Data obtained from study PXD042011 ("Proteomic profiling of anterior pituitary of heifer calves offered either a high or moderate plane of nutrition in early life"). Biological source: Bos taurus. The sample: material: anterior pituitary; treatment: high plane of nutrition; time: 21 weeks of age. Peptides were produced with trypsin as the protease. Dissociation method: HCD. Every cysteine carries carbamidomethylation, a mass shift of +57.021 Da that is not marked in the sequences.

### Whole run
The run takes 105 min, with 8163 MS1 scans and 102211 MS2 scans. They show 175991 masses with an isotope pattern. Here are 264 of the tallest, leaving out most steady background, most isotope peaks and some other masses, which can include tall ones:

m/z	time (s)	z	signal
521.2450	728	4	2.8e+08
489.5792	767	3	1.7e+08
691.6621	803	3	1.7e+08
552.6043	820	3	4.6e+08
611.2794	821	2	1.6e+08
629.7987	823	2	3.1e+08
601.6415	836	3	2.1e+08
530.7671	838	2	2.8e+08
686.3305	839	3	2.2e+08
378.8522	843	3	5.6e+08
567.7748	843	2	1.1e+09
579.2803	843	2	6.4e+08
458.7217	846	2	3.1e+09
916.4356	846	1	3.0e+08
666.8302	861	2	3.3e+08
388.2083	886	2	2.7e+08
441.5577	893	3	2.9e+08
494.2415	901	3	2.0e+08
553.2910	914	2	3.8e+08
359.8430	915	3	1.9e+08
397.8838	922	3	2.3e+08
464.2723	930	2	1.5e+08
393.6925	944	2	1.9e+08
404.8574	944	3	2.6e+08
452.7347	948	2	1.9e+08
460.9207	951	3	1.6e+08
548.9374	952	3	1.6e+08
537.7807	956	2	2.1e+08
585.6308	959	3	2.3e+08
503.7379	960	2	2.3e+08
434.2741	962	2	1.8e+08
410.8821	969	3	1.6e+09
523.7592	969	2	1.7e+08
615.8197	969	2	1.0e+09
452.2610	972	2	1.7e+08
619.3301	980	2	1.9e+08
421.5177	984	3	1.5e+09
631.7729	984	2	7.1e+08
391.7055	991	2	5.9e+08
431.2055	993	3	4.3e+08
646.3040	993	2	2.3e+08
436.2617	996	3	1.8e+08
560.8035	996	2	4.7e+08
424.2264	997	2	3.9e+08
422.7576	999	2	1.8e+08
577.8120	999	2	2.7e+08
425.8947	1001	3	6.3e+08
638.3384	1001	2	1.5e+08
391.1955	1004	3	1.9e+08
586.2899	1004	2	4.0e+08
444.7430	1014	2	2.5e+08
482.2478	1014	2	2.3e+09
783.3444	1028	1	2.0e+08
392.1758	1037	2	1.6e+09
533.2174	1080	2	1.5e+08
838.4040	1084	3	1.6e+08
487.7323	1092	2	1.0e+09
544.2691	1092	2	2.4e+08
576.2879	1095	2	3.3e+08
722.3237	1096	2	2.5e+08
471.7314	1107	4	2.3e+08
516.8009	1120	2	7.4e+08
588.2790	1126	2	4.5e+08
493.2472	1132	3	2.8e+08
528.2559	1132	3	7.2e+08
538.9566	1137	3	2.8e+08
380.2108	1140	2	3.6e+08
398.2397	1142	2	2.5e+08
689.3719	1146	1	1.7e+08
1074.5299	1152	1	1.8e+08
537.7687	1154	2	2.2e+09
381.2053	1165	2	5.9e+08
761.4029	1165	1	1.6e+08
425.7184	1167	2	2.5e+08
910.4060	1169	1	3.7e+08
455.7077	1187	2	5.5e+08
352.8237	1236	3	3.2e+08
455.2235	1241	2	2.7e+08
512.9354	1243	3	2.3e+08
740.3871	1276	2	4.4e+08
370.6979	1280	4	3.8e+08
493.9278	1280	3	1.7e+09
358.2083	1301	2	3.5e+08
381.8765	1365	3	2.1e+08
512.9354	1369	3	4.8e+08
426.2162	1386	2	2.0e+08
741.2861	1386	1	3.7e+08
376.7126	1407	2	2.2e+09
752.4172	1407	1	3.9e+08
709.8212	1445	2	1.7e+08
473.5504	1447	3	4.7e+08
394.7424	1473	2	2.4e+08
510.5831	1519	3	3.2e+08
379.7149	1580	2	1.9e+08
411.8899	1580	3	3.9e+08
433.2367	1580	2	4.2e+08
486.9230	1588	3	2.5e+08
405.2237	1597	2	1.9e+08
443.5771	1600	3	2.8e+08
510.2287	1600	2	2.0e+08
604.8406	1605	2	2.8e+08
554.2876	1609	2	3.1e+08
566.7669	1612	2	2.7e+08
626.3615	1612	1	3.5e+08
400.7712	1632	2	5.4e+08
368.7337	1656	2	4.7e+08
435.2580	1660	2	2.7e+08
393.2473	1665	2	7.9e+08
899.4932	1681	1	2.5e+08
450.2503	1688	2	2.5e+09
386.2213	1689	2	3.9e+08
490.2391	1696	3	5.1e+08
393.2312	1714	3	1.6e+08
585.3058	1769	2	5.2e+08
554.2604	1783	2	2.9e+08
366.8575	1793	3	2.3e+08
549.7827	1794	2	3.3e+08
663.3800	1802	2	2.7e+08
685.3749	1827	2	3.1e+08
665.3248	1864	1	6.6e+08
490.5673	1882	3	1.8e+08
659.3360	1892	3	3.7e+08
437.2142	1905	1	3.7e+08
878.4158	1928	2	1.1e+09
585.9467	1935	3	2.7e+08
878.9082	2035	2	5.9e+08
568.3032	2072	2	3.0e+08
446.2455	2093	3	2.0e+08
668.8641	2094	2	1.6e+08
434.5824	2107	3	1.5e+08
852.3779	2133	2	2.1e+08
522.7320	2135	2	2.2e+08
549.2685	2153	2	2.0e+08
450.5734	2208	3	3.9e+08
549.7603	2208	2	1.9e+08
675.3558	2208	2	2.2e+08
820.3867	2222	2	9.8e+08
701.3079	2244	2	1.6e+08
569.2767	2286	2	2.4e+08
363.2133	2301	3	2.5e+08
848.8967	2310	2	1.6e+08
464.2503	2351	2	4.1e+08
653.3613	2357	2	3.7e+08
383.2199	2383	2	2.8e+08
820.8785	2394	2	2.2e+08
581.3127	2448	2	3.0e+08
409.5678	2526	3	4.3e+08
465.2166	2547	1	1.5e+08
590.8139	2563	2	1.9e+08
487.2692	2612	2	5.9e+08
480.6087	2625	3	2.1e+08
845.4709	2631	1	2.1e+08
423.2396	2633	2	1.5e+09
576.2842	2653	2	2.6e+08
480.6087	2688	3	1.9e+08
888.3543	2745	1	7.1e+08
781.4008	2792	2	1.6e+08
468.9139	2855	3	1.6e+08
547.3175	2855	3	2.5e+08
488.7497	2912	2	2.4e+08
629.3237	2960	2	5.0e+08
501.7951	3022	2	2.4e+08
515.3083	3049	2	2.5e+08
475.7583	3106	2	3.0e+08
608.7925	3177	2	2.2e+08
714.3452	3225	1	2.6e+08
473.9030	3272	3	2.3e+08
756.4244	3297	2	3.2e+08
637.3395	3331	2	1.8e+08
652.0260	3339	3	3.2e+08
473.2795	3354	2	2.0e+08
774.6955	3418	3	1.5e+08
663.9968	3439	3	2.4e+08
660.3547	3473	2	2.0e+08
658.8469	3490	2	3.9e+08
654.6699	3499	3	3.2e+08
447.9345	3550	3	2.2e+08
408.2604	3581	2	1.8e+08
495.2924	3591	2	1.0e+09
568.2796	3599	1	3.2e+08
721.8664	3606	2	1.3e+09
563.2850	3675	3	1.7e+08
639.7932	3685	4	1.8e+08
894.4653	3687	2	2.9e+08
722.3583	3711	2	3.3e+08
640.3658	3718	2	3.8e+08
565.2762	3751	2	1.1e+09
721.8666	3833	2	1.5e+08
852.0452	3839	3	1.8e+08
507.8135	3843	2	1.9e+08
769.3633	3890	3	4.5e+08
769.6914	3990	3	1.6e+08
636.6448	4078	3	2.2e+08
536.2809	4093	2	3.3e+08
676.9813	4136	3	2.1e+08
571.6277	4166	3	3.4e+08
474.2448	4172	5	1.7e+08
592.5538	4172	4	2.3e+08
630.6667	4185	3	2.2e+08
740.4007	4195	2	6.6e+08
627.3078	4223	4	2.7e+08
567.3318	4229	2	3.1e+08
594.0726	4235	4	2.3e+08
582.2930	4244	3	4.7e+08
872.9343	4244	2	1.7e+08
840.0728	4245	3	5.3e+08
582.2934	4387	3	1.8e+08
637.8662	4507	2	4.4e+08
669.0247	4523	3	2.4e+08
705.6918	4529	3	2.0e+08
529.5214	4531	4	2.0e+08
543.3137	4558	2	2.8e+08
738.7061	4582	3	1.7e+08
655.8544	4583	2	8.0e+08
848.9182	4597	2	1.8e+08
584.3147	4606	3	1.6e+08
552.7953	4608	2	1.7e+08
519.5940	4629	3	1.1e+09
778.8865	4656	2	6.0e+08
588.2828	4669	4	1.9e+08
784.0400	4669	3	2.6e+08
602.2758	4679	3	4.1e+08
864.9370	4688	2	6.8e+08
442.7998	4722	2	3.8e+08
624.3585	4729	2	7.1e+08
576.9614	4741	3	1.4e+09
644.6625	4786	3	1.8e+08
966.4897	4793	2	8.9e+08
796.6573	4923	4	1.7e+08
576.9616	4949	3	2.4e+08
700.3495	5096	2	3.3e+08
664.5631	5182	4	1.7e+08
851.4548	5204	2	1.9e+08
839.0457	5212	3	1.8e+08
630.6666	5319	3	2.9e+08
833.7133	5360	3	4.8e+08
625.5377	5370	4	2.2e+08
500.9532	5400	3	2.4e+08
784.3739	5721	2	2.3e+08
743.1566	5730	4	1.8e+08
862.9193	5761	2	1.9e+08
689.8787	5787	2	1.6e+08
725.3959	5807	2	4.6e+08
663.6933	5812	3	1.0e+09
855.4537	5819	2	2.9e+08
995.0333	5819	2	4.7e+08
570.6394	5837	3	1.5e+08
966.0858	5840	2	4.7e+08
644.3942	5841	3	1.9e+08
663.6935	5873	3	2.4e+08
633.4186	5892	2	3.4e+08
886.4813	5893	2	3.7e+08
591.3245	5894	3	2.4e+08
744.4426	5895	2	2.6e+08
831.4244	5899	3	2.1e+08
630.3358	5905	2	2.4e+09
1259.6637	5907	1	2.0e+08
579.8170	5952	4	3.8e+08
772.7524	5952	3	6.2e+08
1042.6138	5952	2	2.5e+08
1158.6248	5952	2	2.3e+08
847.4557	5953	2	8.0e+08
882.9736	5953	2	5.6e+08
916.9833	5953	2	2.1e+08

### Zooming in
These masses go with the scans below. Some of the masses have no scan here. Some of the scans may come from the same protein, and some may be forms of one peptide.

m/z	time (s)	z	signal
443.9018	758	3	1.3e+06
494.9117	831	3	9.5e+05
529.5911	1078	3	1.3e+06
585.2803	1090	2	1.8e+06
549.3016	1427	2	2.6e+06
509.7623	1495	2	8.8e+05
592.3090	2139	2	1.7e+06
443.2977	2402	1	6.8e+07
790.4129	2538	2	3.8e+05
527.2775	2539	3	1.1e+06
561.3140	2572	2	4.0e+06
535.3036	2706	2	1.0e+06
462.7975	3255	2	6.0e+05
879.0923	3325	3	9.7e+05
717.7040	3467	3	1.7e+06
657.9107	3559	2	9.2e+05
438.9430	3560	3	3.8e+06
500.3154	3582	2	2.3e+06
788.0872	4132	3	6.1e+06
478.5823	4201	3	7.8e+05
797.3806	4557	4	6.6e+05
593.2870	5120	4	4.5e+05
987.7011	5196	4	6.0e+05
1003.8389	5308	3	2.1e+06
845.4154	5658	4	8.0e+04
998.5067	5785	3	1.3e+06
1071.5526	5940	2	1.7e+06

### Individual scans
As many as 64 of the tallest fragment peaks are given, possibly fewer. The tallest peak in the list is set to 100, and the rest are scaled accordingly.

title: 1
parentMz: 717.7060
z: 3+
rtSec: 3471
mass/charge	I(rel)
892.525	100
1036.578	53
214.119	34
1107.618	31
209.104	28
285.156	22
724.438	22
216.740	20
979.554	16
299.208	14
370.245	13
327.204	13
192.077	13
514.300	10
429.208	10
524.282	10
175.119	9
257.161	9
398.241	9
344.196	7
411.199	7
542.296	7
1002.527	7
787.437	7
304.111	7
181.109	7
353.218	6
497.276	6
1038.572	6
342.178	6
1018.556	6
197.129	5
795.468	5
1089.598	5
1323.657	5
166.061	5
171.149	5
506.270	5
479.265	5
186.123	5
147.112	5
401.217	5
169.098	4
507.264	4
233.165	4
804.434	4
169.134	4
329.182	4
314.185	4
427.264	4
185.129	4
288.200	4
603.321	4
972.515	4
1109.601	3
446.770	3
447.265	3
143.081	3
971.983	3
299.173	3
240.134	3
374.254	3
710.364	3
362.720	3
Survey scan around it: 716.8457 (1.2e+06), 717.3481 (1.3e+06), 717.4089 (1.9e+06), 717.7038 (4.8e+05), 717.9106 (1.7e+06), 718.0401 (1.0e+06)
Candidates: {"AHPVFYLGTYSQALNDAKR": "probable"}
From: FAS-associated factor 2 (FAF2, Q2HJD0)
Ions assigned: 175.119 -> y1, 181.109 -> a2, 209.104 -> b2, 374.254 -> y3, 603.321 -> y5, 710.364 -> y13-17(2+), 787.437 -> y7, 1002.527 -> y9, 1323.657 -> y12
Likely co-fragmented peptide: GGVIAGSPAPPELIR (2+), giving 214.119 -> b3, 288.200 -> y2, 327.204 -> b4, 398.241 -> b5, 542.296 -> b7, 724.438 -> y6, 795.468 -> y7, 892.525 -> y8, 979.554 -> y9, 1036.578 -> y10, 1107.618 -> y11

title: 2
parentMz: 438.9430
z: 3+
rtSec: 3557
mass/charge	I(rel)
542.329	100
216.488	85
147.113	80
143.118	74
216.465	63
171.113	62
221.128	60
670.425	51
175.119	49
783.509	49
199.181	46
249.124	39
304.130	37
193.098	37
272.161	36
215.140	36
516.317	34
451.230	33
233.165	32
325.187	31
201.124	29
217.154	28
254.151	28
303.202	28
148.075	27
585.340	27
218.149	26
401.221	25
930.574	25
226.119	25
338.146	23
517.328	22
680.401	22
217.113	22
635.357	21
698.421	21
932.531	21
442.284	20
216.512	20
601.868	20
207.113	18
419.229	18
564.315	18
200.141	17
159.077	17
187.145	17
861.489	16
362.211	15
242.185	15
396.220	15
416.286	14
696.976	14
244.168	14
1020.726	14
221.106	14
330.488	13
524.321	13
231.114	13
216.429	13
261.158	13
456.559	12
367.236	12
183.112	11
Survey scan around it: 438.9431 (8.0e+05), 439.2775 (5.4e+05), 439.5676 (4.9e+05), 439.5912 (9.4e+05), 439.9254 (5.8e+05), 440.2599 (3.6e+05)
Candidates: {"LGLTFLKPQVAK": "secure"}
From: Tubulin-specific chaperone D (TBCD, Q28205)
Ions assigned: 143.118 -> a2, 147.113 -> y1, 171.113 -> b2, 200.141 -> y2-18, 201.124 -> y2-17, 218.149 -> y2, 254.151 -> int GLT-18, 272.161 -> int GLT, 325.187 -> int PQV, 367.236 -> b4-18, 419.229 -> int GLTF, 516.317 -> y9(2+), 542.329 -> y5, 670.425 -> y6, 783.509 -> y7, 930.574 -> y8

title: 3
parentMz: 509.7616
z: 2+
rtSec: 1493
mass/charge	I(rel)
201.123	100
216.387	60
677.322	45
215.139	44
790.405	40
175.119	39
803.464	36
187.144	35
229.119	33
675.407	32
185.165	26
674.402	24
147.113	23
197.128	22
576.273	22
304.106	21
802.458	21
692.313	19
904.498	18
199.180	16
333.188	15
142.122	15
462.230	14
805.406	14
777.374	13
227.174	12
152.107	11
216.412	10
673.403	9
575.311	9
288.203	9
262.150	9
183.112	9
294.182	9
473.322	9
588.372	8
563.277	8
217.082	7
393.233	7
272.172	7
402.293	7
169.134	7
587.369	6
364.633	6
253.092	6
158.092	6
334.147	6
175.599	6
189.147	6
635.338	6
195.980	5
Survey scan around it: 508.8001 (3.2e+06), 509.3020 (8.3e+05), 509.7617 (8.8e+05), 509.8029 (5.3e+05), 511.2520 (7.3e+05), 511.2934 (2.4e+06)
Candidates: {"DILTNEASR": "secure"}
From: DnaJ homolog subfamily C member 12 (DNAJC12, Q9N287)
Ions assigned: 158.092 -> y1-17, 175.119 -> y1, 201.123 -> a2, 229.119 -> b2, 262.150 -> y2, 333.188 -> y3, 462.230 -> y4, 576.273 -> y5, 677.322 -> y6, 790.405 -> y7

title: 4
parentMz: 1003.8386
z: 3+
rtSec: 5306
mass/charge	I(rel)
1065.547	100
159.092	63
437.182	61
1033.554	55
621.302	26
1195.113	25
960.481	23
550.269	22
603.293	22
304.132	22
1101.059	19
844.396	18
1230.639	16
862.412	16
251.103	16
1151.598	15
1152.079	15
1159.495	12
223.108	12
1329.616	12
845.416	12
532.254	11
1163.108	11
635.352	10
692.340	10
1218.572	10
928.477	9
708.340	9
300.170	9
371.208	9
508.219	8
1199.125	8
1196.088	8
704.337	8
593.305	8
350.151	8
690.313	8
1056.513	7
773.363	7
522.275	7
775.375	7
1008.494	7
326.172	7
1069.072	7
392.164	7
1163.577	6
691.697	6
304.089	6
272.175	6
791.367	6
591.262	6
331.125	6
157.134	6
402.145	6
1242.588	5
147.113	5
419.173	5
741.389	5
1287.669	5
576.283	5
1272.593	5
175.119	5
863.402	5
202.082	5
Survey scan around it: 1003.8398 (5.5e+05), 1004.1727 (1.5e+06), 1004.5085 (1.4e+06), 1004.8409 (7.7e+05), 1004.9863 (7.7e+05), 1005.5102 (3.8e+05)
Candidates: {"SYWLASTAPLPM[Oxidation]TPLSEDEIRPYISR": "probable"}
From: Collagen type IV alpha 4 chain (COL4A4, A0AAA9SRR2)
Ions assigned: 159.092 -> imm. W, 175.119 -> y1, 223.108 -> a2, 251.103 -> b2, 272.175 -> int WL-28, 300.170 -> int WL, 350.151 -> int YW, 371.208 -> int WLA, 419.173 -> b3-18, 437.182 -> b3, 522.275 -> a4, 532.254 -> b4-18, 550.269 -> b4, 593.305 -> a5, 603.293 -> b5-18, 621.302 -> b5, 635.352 -> y5, 690.313 -> b6-18, 708.340 -> b6, 791.367 -> b7-18, 862.412 -> b8-18, 928.477 -> y16-64(2+), 960.481 -> y16(2+), 1008.494 -> y17-17(2+), 1033.554 -> y18-64(2+), 1065.547 -> y18(2+), 1069.072 -> y19-64(2+), 1101.059 -> y19(2+), 1151.598 -> y20(2+), 1163.108 -> y21-64(2+), 1195.113 -> y21(2+), 1230.639 -> y22(2+)

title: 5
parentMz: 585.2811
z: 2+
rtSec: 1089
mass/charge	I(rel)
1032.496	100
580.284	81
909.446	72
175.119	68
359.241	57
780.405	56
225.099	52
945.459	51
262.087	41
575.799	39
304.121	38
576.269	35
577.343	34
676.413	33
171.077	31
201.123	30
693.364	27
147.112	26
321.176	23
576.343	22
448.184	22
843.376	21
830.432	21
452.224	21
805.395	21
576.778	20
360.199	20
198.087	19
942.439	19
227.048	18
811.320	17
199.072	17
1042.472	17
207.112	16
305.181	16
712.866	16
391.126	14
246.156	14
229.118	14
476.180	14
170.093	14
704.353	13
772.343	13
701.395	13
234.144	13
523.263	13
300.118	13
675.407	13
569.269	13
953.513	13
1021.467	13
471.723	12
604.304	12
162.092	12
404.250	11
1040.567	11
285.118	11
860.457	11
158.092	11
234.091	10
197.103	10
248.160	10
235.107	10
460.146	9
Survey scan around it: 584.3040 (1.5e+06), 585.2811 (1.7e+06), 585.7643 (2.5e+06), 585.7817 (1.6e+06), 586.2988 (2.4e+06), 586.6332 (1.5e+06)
Candidates: {"HSDENLDLAR": "secure"}
From: Lon protease homolog, mitochondrial (LONP1, Q59HJ6)
Ions assigned: 158.092 -> y1-17, 175.119 -> y1, 197.103 -> a2, 225.099 -> b2, 246.156 -> y2, 359.241 -> y3, 576.269 -> precursor-18(2+), 701.395 -> y6, 811.320 -> b7, 830.432 -> y7, 945.459 -> y8, 1032.496 -> y9
Likely co-fragmented peptide: TCESLGAGGYR (2+), giving 262.087 -> b2, 391.126 -> b3, 452.224 -> y4, 523.263 -> y5, 580.284 -> y6, 693.364 -> y7, 780.405 -> y8, 909.446 -> y9

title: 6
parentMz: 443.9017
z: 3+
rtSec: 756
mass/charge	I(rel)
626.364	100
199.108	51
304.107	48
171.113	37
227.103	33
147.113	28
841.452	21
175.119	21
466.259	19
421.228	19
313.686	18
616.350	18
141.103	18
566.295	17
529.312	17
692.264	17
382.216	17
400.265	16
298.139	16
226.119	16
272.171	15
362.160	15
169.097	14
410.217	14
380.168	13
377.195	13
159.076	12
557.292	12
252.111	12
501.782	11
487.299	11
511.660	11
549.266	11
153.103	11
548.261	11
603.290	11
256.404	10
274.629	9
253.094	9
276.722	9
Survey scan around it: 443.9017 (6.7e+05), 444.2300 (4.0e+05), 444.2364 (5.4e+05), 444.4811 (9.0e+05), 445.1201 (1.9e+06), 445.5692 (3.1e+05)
Candidates: {"TPEAPAHPEKPR": "secure"}
From: Spermatogenesis associated serine rich 2 like (SPATS2L, A0A3Q1NMR2)
Ions assigned: 141.103 -> int AP-28, 169.097 -> int AP, 171.113 -> a2, 175.119 -> y1, 199.108 -> b2, 227.103 -> int PE, 272.171 -> y2, 298.139 -> int PEA, 313.686 -> y5(2+), 377.195 -> int APAH, 382.216 -> y6(2+), 400.265 -> y3, 466.259 -> y8(2+), 501.782 -> y9(2+), 529.312 -> y4, 549.266 -> b6-18, 557.292 -> y10-18(2+), 566.295 -> y10(2+), 603.290 -> int PEAPAH, 626.364 -> y5

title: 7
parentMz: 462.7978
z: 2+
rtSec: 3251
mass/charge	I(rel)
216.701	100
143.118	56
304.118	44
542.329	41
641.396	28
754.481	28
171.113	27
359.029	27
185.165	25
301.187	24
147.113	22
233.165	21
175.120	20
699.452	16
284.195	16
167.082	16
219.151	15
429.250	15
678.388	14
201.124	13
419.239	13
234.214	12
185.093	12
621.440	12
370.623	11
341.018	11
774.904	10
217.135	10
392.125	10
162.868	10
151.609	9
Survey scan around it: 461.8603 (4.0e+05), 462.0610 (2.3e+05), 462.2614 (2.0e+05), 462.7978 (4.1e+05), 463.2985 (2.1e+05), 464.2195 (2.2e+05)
Candidates: {"GLLVLQGPK": "secure"}
From: Cytochrome P450, family 4, subfamily B, polypeptide 1 (CYP4B1, Q148E6)
Ions assigned: 143.118 -> a2, 147.113 -> y1, 171.113 -> b2, 284.195 -> b3, 301.187 -> y3, 429.250 -> y4, 542.329 -> y5, 641.396 -> y6, 754.481 -> y7

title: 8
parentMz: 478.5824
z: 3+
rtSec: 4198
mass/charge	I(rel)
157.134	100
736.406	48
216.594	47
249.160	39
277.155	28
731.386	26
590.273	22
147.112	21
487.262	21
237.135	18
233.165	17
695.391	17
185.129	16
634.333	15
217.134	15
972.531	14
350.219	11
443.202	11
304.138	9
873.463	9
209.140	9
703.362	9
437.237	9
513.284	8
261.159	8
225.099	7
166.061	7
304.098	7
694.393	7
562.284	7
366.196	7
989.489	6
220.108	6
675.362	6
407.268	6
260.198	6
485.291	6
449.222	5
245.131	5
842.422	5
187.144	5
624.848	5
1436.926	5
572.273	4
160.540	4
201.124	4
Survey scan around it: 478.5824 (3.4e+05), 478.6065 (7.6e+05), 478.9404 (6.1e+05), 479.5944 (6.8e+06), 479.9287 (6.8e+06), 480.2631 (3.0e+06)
Candidates: {"HSFAFIPFSAGPR": "secure"}
From: Cytochrome P450, family 4, subfamily B, polypeptide 1 (CYP4B1, Q148E6)
Ions assigned: 225.099 -> b2, 366.196 -> y7(2+), 443.202 -> b4, 487.262 -> y5, 590.273 -> b5, 634.333 -> y6, 675.362 -> a6, 703.362 -> b6, 731.386 -> y7
Likely co-fragmented peptide: ALYIVHPTMFIK (3+), giving 147.112 -> y1, 185.129 -> b2, 260.198 -> y2, 407.268 -> y3, 736.406 -> y6, 873.463 -> y7, 972.531 -> y8

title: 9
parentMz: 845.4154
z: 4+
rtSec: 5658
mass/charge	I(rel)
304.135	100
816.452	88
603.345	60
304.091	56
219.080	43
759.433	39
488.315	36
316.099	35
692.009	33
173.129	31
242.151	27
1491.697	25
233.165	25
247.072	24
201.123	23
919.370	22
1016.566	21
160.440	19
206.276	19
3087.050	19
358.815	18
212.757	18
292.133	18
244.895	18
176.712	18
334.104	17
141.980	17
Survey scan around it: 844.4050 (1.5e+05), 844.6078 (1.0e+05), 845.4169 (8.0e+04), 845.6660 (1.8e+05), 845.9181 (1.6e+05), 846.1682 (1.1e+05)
Candidates: {"DMSISNTTMDEFRQHLQATGVSLGGVDLTVR": "uncertain"}
From: Cullin-3 (CUL3, A0AAA9T669), if the peptide is right
Ions assigned: 173.129 -> int SI-28, 201.123 -> int SI, 219.080 -> a2, 247.072 -> b2, 334.104 -> b3, 488.315 -> y4, 603.345 -> y5, 759.433 -> y7, 816.452 -> y8, 1016.566 -> y10

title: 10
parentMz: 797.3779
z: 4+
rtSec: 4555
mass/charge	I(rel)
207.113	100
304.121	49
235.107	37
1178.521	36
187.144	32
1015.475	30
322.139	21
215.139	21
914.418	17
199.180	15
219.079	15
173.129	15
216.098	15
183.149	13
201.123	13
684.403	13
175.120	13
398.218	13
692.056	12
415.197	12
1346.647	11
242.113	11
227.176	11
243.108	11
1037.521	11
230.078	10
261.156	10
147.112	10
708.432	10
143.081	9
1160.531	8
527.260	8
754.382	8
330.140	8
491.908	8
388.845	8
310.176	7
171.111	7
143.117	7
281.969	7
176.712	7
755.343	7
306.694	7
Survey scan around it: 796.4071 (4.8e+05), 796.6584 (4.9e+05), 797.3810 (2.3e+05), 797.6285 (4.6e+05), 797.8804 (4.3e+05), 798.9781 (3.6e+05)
Candidates: {"AYSMLTITERDWLSQNVYTCQVEHNK": "probable"}
From: Ig mu chain C region (A0A3Q1M032)
Ions assigned: 147.112 -> y1, 173.129 -> int LS-28, 187.144 -> int LT-28, 201.123 -> int LS, 207.113 -> a2, 215.139 -> int LT, 216.098 -> int SQ, 219.079 -> int SM, 235.107 -> b2, 243.108 -> int QN, 261.156 -> y2, 322.139 -> b3, 330.140 -> int SQN, 398.218 -> y3, 415.197 -> int DWL, 527.260 -> y4, 754.382 -> y6, 914.418 -> y7, 1015.475 -> y8, 1160.531 -> y9-18, 1178.521 -> y9

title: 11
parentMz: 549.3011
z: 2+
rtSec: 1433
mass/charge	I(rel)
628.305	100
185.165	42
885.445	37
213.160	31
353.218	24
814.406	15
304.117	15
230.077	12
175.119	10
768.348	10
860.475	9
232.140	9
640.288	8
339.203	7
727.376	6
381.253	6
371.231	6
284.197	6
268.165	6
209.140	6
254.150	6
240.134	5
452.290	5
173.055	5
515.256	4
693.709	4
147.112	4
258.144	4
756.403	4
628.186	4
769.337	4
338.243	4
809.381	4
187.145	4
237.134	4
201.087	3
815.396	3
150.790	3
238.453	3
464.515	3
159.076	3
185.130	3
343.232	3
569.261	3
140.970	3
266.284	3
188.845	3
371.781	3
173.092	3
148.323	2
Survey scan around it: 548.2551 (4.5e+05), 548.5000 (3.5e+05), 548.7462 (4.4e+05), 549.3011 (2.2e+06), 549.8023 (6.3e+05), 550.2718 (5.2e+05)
Candidates: {"VLASVP[Oxidation]GPEGR": "favoured"}
From: Collagen type XVIII alpha 1 chain (COL18A1, F1N6W9), if the peptide is right
Ions assigned: 159.076 -> int AS, 175.119 -> y1, 185.130 -> int LA, 185.165 -> a2, 213.160 -> b2, 232.140 -> y2, 240.134 -> int ASV-18, 258.144 -> int ASV, 284.197 -> b3, 343.232 -> a4, 353.218 -> b4-18, 371.231 -> b4, 452.290 -> b5-18, 515.256 -> y5, 628.305 -> y6, 727.376 -> y7, 814.406 -> y8, 885.445 -> y9

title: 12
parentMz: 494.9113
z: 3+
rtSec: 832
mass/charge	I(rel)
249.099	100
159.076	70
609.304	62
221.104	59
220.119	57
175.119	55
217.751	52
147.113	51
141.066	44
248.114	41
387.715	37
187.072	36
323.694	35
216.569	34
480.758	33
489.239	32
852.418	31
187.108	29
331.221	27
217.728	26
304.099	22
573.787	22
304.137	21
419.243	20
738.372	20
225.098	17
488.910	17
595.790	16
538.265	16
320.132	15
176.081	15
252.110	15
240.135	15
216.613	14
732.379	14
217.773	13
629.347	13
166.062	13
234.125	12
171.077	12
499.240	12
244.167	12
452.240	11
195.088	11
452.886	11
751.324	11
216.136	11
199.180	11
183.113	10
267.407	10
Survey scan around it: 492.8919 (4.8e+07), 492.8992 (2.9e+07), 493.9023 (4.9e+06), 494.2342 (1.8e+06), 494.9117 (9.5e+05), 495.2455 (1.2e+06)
Candidates: {"QHAADNAEARPFR": "secure"}
From: Spermatogenesis associated serine rich 2 like (SPATS2L, A0A3Q1NMR2)
Ions assigned: 175.119 -> y1, 248.114 -> b2-18, 249.099 -> b2-17, 320.132 -> b3-17, 323.694 -> y5(2+), 419.243 -> y3, 480.758 -> y8(2+), 488.910 -> precursor-18(3+), 489.239 -> precursor-17(3+), 538.265 -> y9(2+), 573.787 -> y10(2+), 609.304 -> y11(2+), 629.347 -> y5-17

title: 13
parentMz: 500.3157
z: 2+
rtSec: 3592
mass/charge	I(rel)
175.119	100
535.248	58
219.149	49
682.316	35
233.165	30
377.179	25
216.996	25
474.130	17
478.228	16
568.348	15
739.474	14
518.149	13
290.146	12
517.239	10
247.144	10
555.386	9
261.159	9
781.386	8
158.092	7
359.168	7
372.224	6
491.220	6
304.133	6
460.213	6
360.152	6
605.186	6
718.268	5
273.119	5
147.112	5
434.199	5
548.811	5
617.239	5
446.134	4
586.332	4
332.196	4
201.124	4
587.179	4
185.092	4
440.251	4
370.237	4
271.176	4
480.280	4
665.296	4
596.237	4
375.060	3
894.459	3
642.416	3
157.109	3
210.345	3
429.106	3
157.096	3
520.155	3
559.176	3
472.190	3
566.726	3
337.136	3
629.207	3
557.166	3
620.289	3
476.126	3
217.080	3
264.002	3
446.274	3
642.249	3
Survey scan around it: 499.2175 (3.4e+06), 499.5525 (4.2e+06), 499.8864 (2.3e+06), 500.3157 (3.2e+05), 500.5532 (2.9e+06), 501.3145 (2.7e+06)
Candidates: {"FLPSPVVIK": "uncertain"}
From: Cullin-3 (CUL3, A0AAA9T669), if the peptide is right
Ions assigned: 147.112 -> y1, 233.165 -> a2, 261.159 -> b2, 370.237 -> y7(2+), 555.386 -> y5, 642.416 -> y6, 739.474 -> y7

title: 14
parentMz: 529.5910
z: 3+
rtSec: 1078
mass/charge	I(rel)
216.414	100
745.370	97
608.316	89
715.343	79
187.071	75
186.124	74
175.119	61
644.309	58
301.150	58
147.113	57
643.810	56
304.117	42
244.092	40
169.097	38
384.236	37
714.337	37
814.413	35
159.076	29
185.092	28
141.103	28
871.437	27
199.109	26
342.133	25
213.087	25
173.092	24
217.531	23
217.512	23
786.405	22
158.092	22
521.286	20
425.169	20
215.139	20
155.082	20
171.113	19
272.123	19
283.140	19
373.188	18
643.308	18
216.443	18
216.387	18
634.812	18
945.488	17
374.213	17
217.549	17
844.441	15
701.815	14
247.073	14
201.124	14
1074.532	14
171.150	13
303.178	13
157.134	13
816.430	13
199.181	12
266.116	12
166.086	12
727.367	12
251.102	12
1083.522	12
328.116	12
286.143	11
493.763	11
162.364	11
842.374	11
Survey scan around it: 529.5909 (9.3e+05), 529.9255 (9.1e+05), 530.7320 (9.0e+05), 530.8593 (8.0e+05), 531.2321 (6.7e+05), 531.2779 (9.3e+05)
Candidates: {"GKDPDETVHSFAQR": "secure"}
From: Protoporphyrinogen oxidase (PPOX, P56602)
Ions assigned: 158.092 -> y1-17, 169.097 -> b2-17, 175.119 -> y1, 186.124 -> b2, 283.140 -> b3-18, 301.150 -> b3, 303.178 -> y2, 328.116 -> int DPD, 373.188 -> y6(2+), 374.213 -> y3, 521.286 -> y4, 608.316 -> y5, 634.812 -> y11-18(2+), 643.810 -> y11(2+), 644.309 -> y11(2+) iso1, 727.367 -> y6-18, 745.370 -> y6, 844.441 -> y7, 945.488 -> y8, 1074.532 -> y9

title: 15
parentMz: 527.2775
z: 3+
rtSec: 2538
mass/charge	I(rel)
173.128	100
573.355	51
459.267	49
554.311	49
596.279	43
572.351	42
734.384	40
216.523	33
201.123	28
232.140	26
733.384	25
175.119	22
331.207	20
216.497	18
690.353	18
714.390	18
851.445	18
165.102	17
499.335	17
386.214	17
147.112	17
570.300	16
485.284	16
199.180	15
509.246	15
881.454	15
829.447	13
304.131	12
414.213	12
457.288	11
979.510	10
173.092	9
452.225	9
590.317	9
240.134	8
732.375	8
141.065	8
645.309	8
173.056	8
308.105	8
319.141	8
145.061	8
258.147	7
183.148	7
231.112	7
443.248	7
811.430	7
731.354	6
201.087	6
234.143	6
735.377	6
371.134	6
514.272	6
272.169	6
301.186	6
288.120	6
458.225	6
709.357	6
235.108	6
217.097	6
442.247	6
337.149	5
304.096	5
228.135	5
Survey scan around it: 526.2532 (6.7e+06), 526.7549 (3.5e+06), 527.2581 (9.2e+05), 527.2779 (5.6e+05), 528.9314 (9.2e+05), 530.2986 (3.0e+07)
Candidates: {"SLAESLQHSIQNPR": "secure"}
From: Tubulin-specific chaperone D (TBCD, Q28205)
Ions assigned: 173.128 -> a2, 175.119 -> y1, 201.123 -> b2, 272.169 -> y2, 288.120 -> int AES, 386.214 -> y3, 458.225 -> int ESLQ, 514.272 -> y4, 590.317 -> y10(2+), 690.353 -> y12(2+), 714.390 -> y6, 851.445 -> y7, 979.510 -> y8

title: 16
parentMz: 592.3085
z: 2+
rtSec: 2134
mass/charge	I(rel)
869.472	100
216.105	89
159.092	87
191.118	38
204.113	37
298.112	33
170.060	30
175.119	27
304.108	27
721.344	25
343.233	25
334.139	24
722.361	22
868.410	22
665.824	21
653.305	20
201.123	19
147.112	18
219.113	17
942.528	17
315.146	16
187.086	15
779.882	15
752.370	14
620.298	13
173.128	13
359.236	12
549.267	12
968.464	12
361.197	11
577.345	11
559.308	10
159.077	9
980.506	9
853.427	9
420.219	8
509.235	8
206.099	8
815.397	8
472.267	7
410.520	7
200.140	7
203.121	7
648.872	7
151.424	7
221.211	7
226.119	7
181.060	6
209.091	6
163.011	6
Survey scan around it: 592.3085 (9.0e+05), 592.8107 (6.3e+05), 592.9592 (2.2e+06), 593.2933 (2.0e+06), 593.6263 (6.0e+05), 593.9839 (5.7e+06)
Candidates: {"WQPNVSEPVK": "secure"}
From: Cytokine-like nuclear factor N-PAC (GLYR1, A4FUF0)
Ions assigned: 147.112 -> y1, 159.092 -> imm. W, 315.146 -> b2, 343.233 -> y3, 559.308 -> y5, 869.472 -> y8, 980.506 -> y9-17
Likely co-fragmented peptide: DSLFTAESGTR (2+), giving 175.119 -> y1, 420.219 -> y4, 620.298 -> y6, 721.344 -> y7, 868.410 -> y8

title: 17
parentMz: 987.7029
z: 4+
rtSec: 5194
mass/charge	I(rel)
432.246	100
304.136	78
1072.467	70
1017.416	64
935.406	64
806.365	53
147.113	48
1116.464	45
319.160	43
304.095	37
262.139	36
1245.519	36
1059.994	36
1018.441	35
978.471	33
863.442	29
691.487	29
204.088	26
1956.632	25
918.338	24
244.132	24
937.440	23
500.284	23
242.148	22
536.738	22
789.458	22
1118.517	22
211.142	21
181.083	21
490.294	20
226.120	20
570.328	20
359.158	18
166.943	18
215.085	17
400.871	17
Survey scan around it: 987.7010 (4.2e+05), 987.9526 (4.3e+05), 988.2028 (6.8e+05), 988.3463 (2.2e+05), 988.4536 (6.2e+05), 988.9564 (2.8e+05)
Candidates: {"KDDNNESDVVENLDEIYHTGTFVQIHEMQDLGDK": "probable"}
From: Lon protease homolog, mitochondrial (LONP1, Q59HJ6)
Ions assigned: 147.113 -> y1, 226.120 -> b2-18, 242.148 -> int QI, 244.132 -> b2, 262.139 -> y2, 319.160 -> y3, 359.158 -> b3, 432.246 -> y4, 536.738 -> y9(2+), 806.365 -> y7, 918.338 -> b8, 935.406 -> y8, 978.471 -> y17(2+), 1017.416 -> b9, 1059.994 -> y18(2+), 1072.467 -> y9, 1116.464 -> b10, 1245.519 -> b11

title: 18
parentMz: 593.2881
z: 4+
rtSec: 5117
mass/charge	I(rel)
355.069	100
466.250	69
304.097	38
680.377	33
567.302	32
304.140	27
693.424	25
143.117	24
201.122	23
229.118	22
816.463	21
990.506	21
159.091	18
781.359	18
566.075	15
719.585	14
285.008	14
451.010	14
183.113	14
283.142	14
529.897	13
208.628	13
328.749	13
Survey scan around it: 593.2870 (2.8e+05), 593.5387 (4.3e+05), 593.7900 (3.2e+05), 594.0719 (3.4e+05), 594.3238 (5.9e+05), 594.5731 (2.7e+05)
Candidates: {"IDSFQYHNDFIYFLTPHGR": "probable"}
From: Cytochrome P450, family 4, subfamily B, polypeptide 1 (CYP4B1, Q148E6)
Ions assigned: 201.122 -> a2, 229.118 -> b2, 466.250 -> y4, 567.302 -> y5, 680.377 -> y6, 990.506 -> y8

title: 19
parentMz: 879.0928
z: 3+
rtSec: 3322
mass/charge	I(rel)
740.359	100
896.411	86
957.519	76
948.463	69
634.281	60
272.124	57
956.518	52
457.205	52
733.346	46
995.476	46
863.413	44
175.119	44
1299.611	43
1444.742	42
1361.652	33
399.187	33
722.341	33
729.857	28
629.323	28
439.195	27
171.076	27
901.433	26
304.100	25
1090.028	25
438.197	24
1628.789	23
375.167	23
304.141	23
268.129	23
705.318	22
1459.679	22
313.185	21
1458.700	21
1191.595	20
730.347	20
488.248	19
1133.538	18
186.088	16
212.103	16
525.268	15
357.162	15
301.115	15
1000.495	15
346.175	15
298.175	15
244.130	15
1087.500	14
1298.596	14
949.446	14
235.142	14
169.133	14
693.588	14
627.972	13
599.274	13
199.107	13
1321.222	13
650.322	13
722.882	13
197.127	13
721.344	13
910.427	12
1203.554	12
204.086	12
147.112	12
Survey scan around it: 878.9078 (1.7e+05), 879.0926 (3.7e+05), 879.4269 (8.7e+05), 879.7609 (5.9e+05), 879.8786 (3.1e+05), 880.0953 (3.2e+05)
Candidates: {"DGVGQP[Oxidation]GLP[Oxidation]GPP[Oxidation]GPP[Oxidation]GPVVYVSEQDR": "favoured"}
From: Collagen type XVIII alpha 1 chain (COL18A1, F1N6W9), if the peptide is right
Ions assigned: 169.133 -> int PV-28, 171.076 -> int P[Oxidation]G, 175.119 -> y1, 186.088 -> int GQ, 197.127 -> int PV, 244.130 -> a3, 268.129 -> int P[Oxidation]GP, 272.124 -> b3, 438.197 -> int P[Oxidation]GPP[Oxidation]G, 439.195 -> b5-18, 457.205 -> b5, 629.323 -> int P[Oxidation]GPVVY, 634.281 -> y5, 721.344 -> y13-17(2+), 722.341 -> b8-18, 729.857 -> y13(2+), 733.346 -> y6, 740.359 -> b8, 863.413 -> y16(2+), 896.411 -> y7, 910.427 -> b10, 948.463 -> y18(2+), 995.476 -> y8, 1090.028 -> y21(2+), 1191.595 -> y10, 1361.652 -> y12, 1458.700 -> y13, 1628.789 -> y15

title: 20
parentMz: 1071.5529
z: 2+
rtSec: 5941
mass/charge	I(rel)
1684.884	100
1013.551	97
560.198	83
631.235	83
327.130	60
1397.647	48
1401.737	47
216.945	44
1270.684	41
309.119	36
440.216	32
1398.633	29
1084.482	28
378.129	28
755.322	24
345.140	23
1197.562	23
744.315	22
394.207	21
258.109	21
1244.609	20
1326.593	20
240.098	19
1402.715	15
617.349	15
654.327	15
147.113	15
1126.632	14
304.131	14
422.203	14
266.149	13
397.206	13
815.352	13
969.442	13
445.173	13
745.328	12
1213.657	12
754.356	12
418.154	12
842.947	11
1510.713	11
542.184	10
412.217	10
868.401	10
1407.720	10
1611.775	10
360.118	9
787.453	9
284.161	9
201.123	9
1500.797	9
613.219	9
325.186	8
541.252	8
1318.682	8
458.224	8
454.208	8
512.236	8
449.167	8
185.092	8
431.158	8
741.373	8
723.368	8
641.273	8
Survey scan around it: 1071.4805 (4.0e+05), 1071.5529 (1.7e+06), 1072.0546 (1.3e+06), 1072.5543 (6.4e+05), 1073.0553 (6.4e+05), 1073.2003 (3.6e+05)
Candidates: {"EQSLPSVMGSIPEGILEDIK": "secure"}
From: Actin-related protein 10 (ACTR10, Q3ZBD2)
Ions assigned: 147.113 -> y1, 240.098 -> b2-18, 258.109 -> b2, 266.149 -> int PSV-18, 284.161 -> int PSV, 327.130 -> b3-18, 345.140 -> b3, 397.206 -> int IPEG, 440.216 -> b4-18, 458.224 -> b4, 617.349 -> y5, 723.368 -> b7-18, 741.373 -> b7, 787.453 -> y7, 842.947 -> y16(2+), 1013.551 -> y9, 1126.632 -> y10, 1213.657 -> y11, 1270.684 -> y12, 1401.737 -> y13, 1500.797 -> y14, 1684.884 -> y16

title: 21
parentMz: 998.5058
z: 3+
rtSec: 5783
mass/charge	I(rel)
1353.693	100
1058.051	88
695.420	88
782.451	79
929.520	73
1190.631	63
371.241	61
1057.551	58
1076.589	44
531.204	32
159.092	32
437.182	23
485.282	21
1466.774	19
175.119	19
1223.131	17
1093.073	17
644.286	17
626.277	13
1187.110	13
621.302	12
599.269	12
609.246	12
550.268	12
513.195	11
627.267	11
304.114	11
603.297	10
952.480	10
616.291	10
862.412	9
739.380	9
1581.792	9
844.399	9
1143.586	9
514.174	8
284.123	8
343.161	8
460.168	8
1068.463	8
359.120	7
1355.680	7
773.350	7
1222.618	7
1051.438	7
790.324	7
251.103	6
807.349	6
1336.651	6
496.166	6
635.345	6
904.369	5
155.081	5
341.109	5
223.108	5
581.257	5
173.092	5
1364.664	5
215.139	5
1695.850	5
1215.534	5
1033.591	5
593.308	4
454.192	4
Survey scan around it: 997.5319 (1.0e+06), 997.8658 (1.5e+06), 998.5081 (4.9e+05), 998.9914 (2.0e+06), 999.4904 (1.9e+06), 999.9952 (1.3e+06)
Compared with scan 4, this peptide measures about 16.00 Da lighter. Shared peaks include that scan's b2, b3, b4, b5, y1 and y5. Moved by the same mass, divided by the ion's charge: scan 4's y16(2+) to 952.480, y18(2+) to 1057.551, y19(2+) to 1093.073, y20(2+) to 1143.586, y21(2+) to 1187.110.
Candidates: {"SYWLASTAPLPMTPLSEDEIRPYISR": "secure"}
From: Collagen type IV alpha 4 chain (COL4A4, A0AAA9SRR2)
Ions assigned: 159.092 -> imm. W, 175.119 -> y1, 223.108 -> a2, 251.103 -> b2, 437.182 -> b3, 550.268 -> b4, 593.308 -> a5, 603.297 -> b5-18, 621.302 -> b5, 635.345 -> y5, 739.380 -> y12(2+), 862.412 -> b8-18, 952.480 -> y16(2+), 1033.591 -> y8, 1057.551 -> y18(2+), 1058.051 -> y18(2+) iso1, 1093.073 -> y19(2+), 1143.586 -> y20(2+), 1187.110 -> y21(2+), 1222.618 -> y22(2+), 1364.664 -> y11
Likely co-fragmented peptide: ATENDIYNFFSPLNPVR (2+), giving 173.092 -> b2, 371.241 -> y3, 485.282 -> y4, 531.204 -> b5, 644.286 -> b6, 695.420 -> y6, 782.451 -> y7, 807.349 -> b7, 929.520 -> y8, 1068.463 -> b9, 1076.589 -> y9, 1190.631 -> y10, 1215.534 -> b10, 1353.693 -> y11, 1466.774 -> y12, 1695.850 -> y14

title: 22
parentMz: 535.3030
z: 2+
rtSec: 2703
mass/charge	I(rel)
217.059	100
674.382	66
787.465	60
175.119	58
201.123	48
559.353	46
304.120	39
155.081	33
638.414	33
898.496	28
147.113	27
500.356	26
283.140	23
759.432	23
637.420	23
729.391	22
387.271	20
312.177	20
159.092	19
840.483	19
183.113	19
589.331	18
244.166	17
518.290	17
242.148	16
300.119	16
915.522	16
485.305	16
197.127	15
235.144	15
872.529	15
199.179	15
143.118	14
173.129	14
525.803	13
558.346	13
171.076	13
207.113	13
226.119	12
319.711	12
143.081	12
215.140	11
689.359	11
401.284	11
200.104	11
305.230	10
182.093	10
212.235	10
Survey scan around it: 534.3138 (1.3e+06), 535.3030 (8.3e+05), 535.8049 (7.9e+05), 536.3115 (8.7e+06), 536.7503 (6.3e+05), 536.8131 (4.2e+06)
Candidates: {"GPQLDSALIR": "secure"}
From: Protoporphyrinogen oxidase (PPOX, P56602)
Ions assigned: 155.081 -> b2, 175.119 -> y1, 283.140 -> b3, 401.284 -> y3, 559.353 -> y5, 674.382 -> y6, 787.465 -> y7, 898.496 -> y8-17, 915.522 -> y8

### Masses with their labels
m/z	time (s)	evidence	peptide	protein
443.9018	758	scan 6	TPEAPAHPEKPR	SPATS2L
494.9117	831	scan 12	QHAADNAEARPFR	SPATS2L
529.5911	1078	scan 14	GKDPDETVHSFAQR	PPOX
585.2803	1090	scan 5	HSDENLDLAR	LONP1
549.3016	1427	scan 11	VLASVP[Oxidation]GPEGR (uncertain)	COL18A1, if the peptide is right
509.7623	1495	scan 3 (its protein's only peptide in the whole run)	DILTNEASR	DNAJC12 (rests on one peptide)
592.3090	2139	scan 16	WQPNVSEPVK	GLYR1
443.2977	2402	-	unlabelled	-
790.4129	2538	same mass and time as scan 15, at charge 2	SLAESLQHSIQNPR	TBCD
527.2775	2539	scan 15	SLAESLQHSIQNPR	TBCD
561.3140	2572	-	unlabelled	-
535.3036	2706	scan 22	GPQLDSALIR	PPOX
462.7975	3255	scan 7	GLLVLQGPK	CYP4B1
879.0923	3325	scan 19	DGVGQP[Oxidation]GLP[Oxidation]GPP[Oxidation]GPP[Oxidation]GPVVYVSEQDR (uncertain)	COL18A1, if the peptide is right
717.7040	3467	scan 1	AHPVFYLGTYSQALNDAKR	FAF2
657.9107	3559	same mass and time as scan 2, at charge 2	LGLTFLKPQVAK	TBCD
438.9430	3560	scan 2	LGLTFLKPQVAK	TBCD
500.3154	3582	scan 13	FLPSPVVIK (uncertain)	CUL3, if the peptide is right
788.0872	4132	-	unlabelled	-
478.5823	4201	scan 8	HSFAFIPFSAGPR	CYP4B1
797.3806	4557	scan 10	AYSMLTITERDWLSQNVYTCQVEHNK	Ig mu chain C region (A0A3Q1M032)
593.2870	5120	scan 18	IDSFQYHNDFIYFLTPHGR	CYP4B1
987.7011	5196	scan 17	KDDNNESDVVENLDEIYHTGTFVQIHEMQDLGDK	LONP1
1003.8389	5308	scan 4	SYWLASTAPLPM[Oxidation]TPLSEDEIRPYISR	COL4A4
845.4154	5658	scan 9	DMSISNTTMDEFRQHLQATGVSLGGVDLTVR (uncertain)	CUL3, if the peptide is right
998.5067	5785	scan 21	SYWLASTAPLPMTPLSEDEIRPYISR	COL4A4
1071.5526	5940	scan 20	EQSLPSVMGSIPEGILEDIK	ACTR10

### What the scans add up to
- Scans 2 and 15: 2 peptides of Tubulin-specific chaperone D (TBCD, Q28205). These scans cover residues 311-322 and 331-344 of its 1199 residues.
- Scans 5 and 17: 2 peptides of Lon protease homolog, mitochondrial (LONP1, Q59HJ6). These scans cover residues 171-204 and 474-483 of its 961 residues.
- Scans 6 and 12: 2 peptides of Spermatogenesis associated serine rich 2 like (SPATS2L, A0A3Q1NMR2). These scans cover residues 506-517 and 520-532 of its 566 residues.
- Scans 7, 8 and 18: 3 peptides of Cytochrome P450, family 4, subfamily B, polypeptide 1 (CYP4B1, Q148E6). These scans cover residues 125-133, 226-244 and 439-451 of its 511 residues.
- Scans 14 and 22: 2 peptides of Protoporphyrinogen oxidase (PPOX, P56602). These scans cover residues 139-152 and 208-217 of its 477 residues.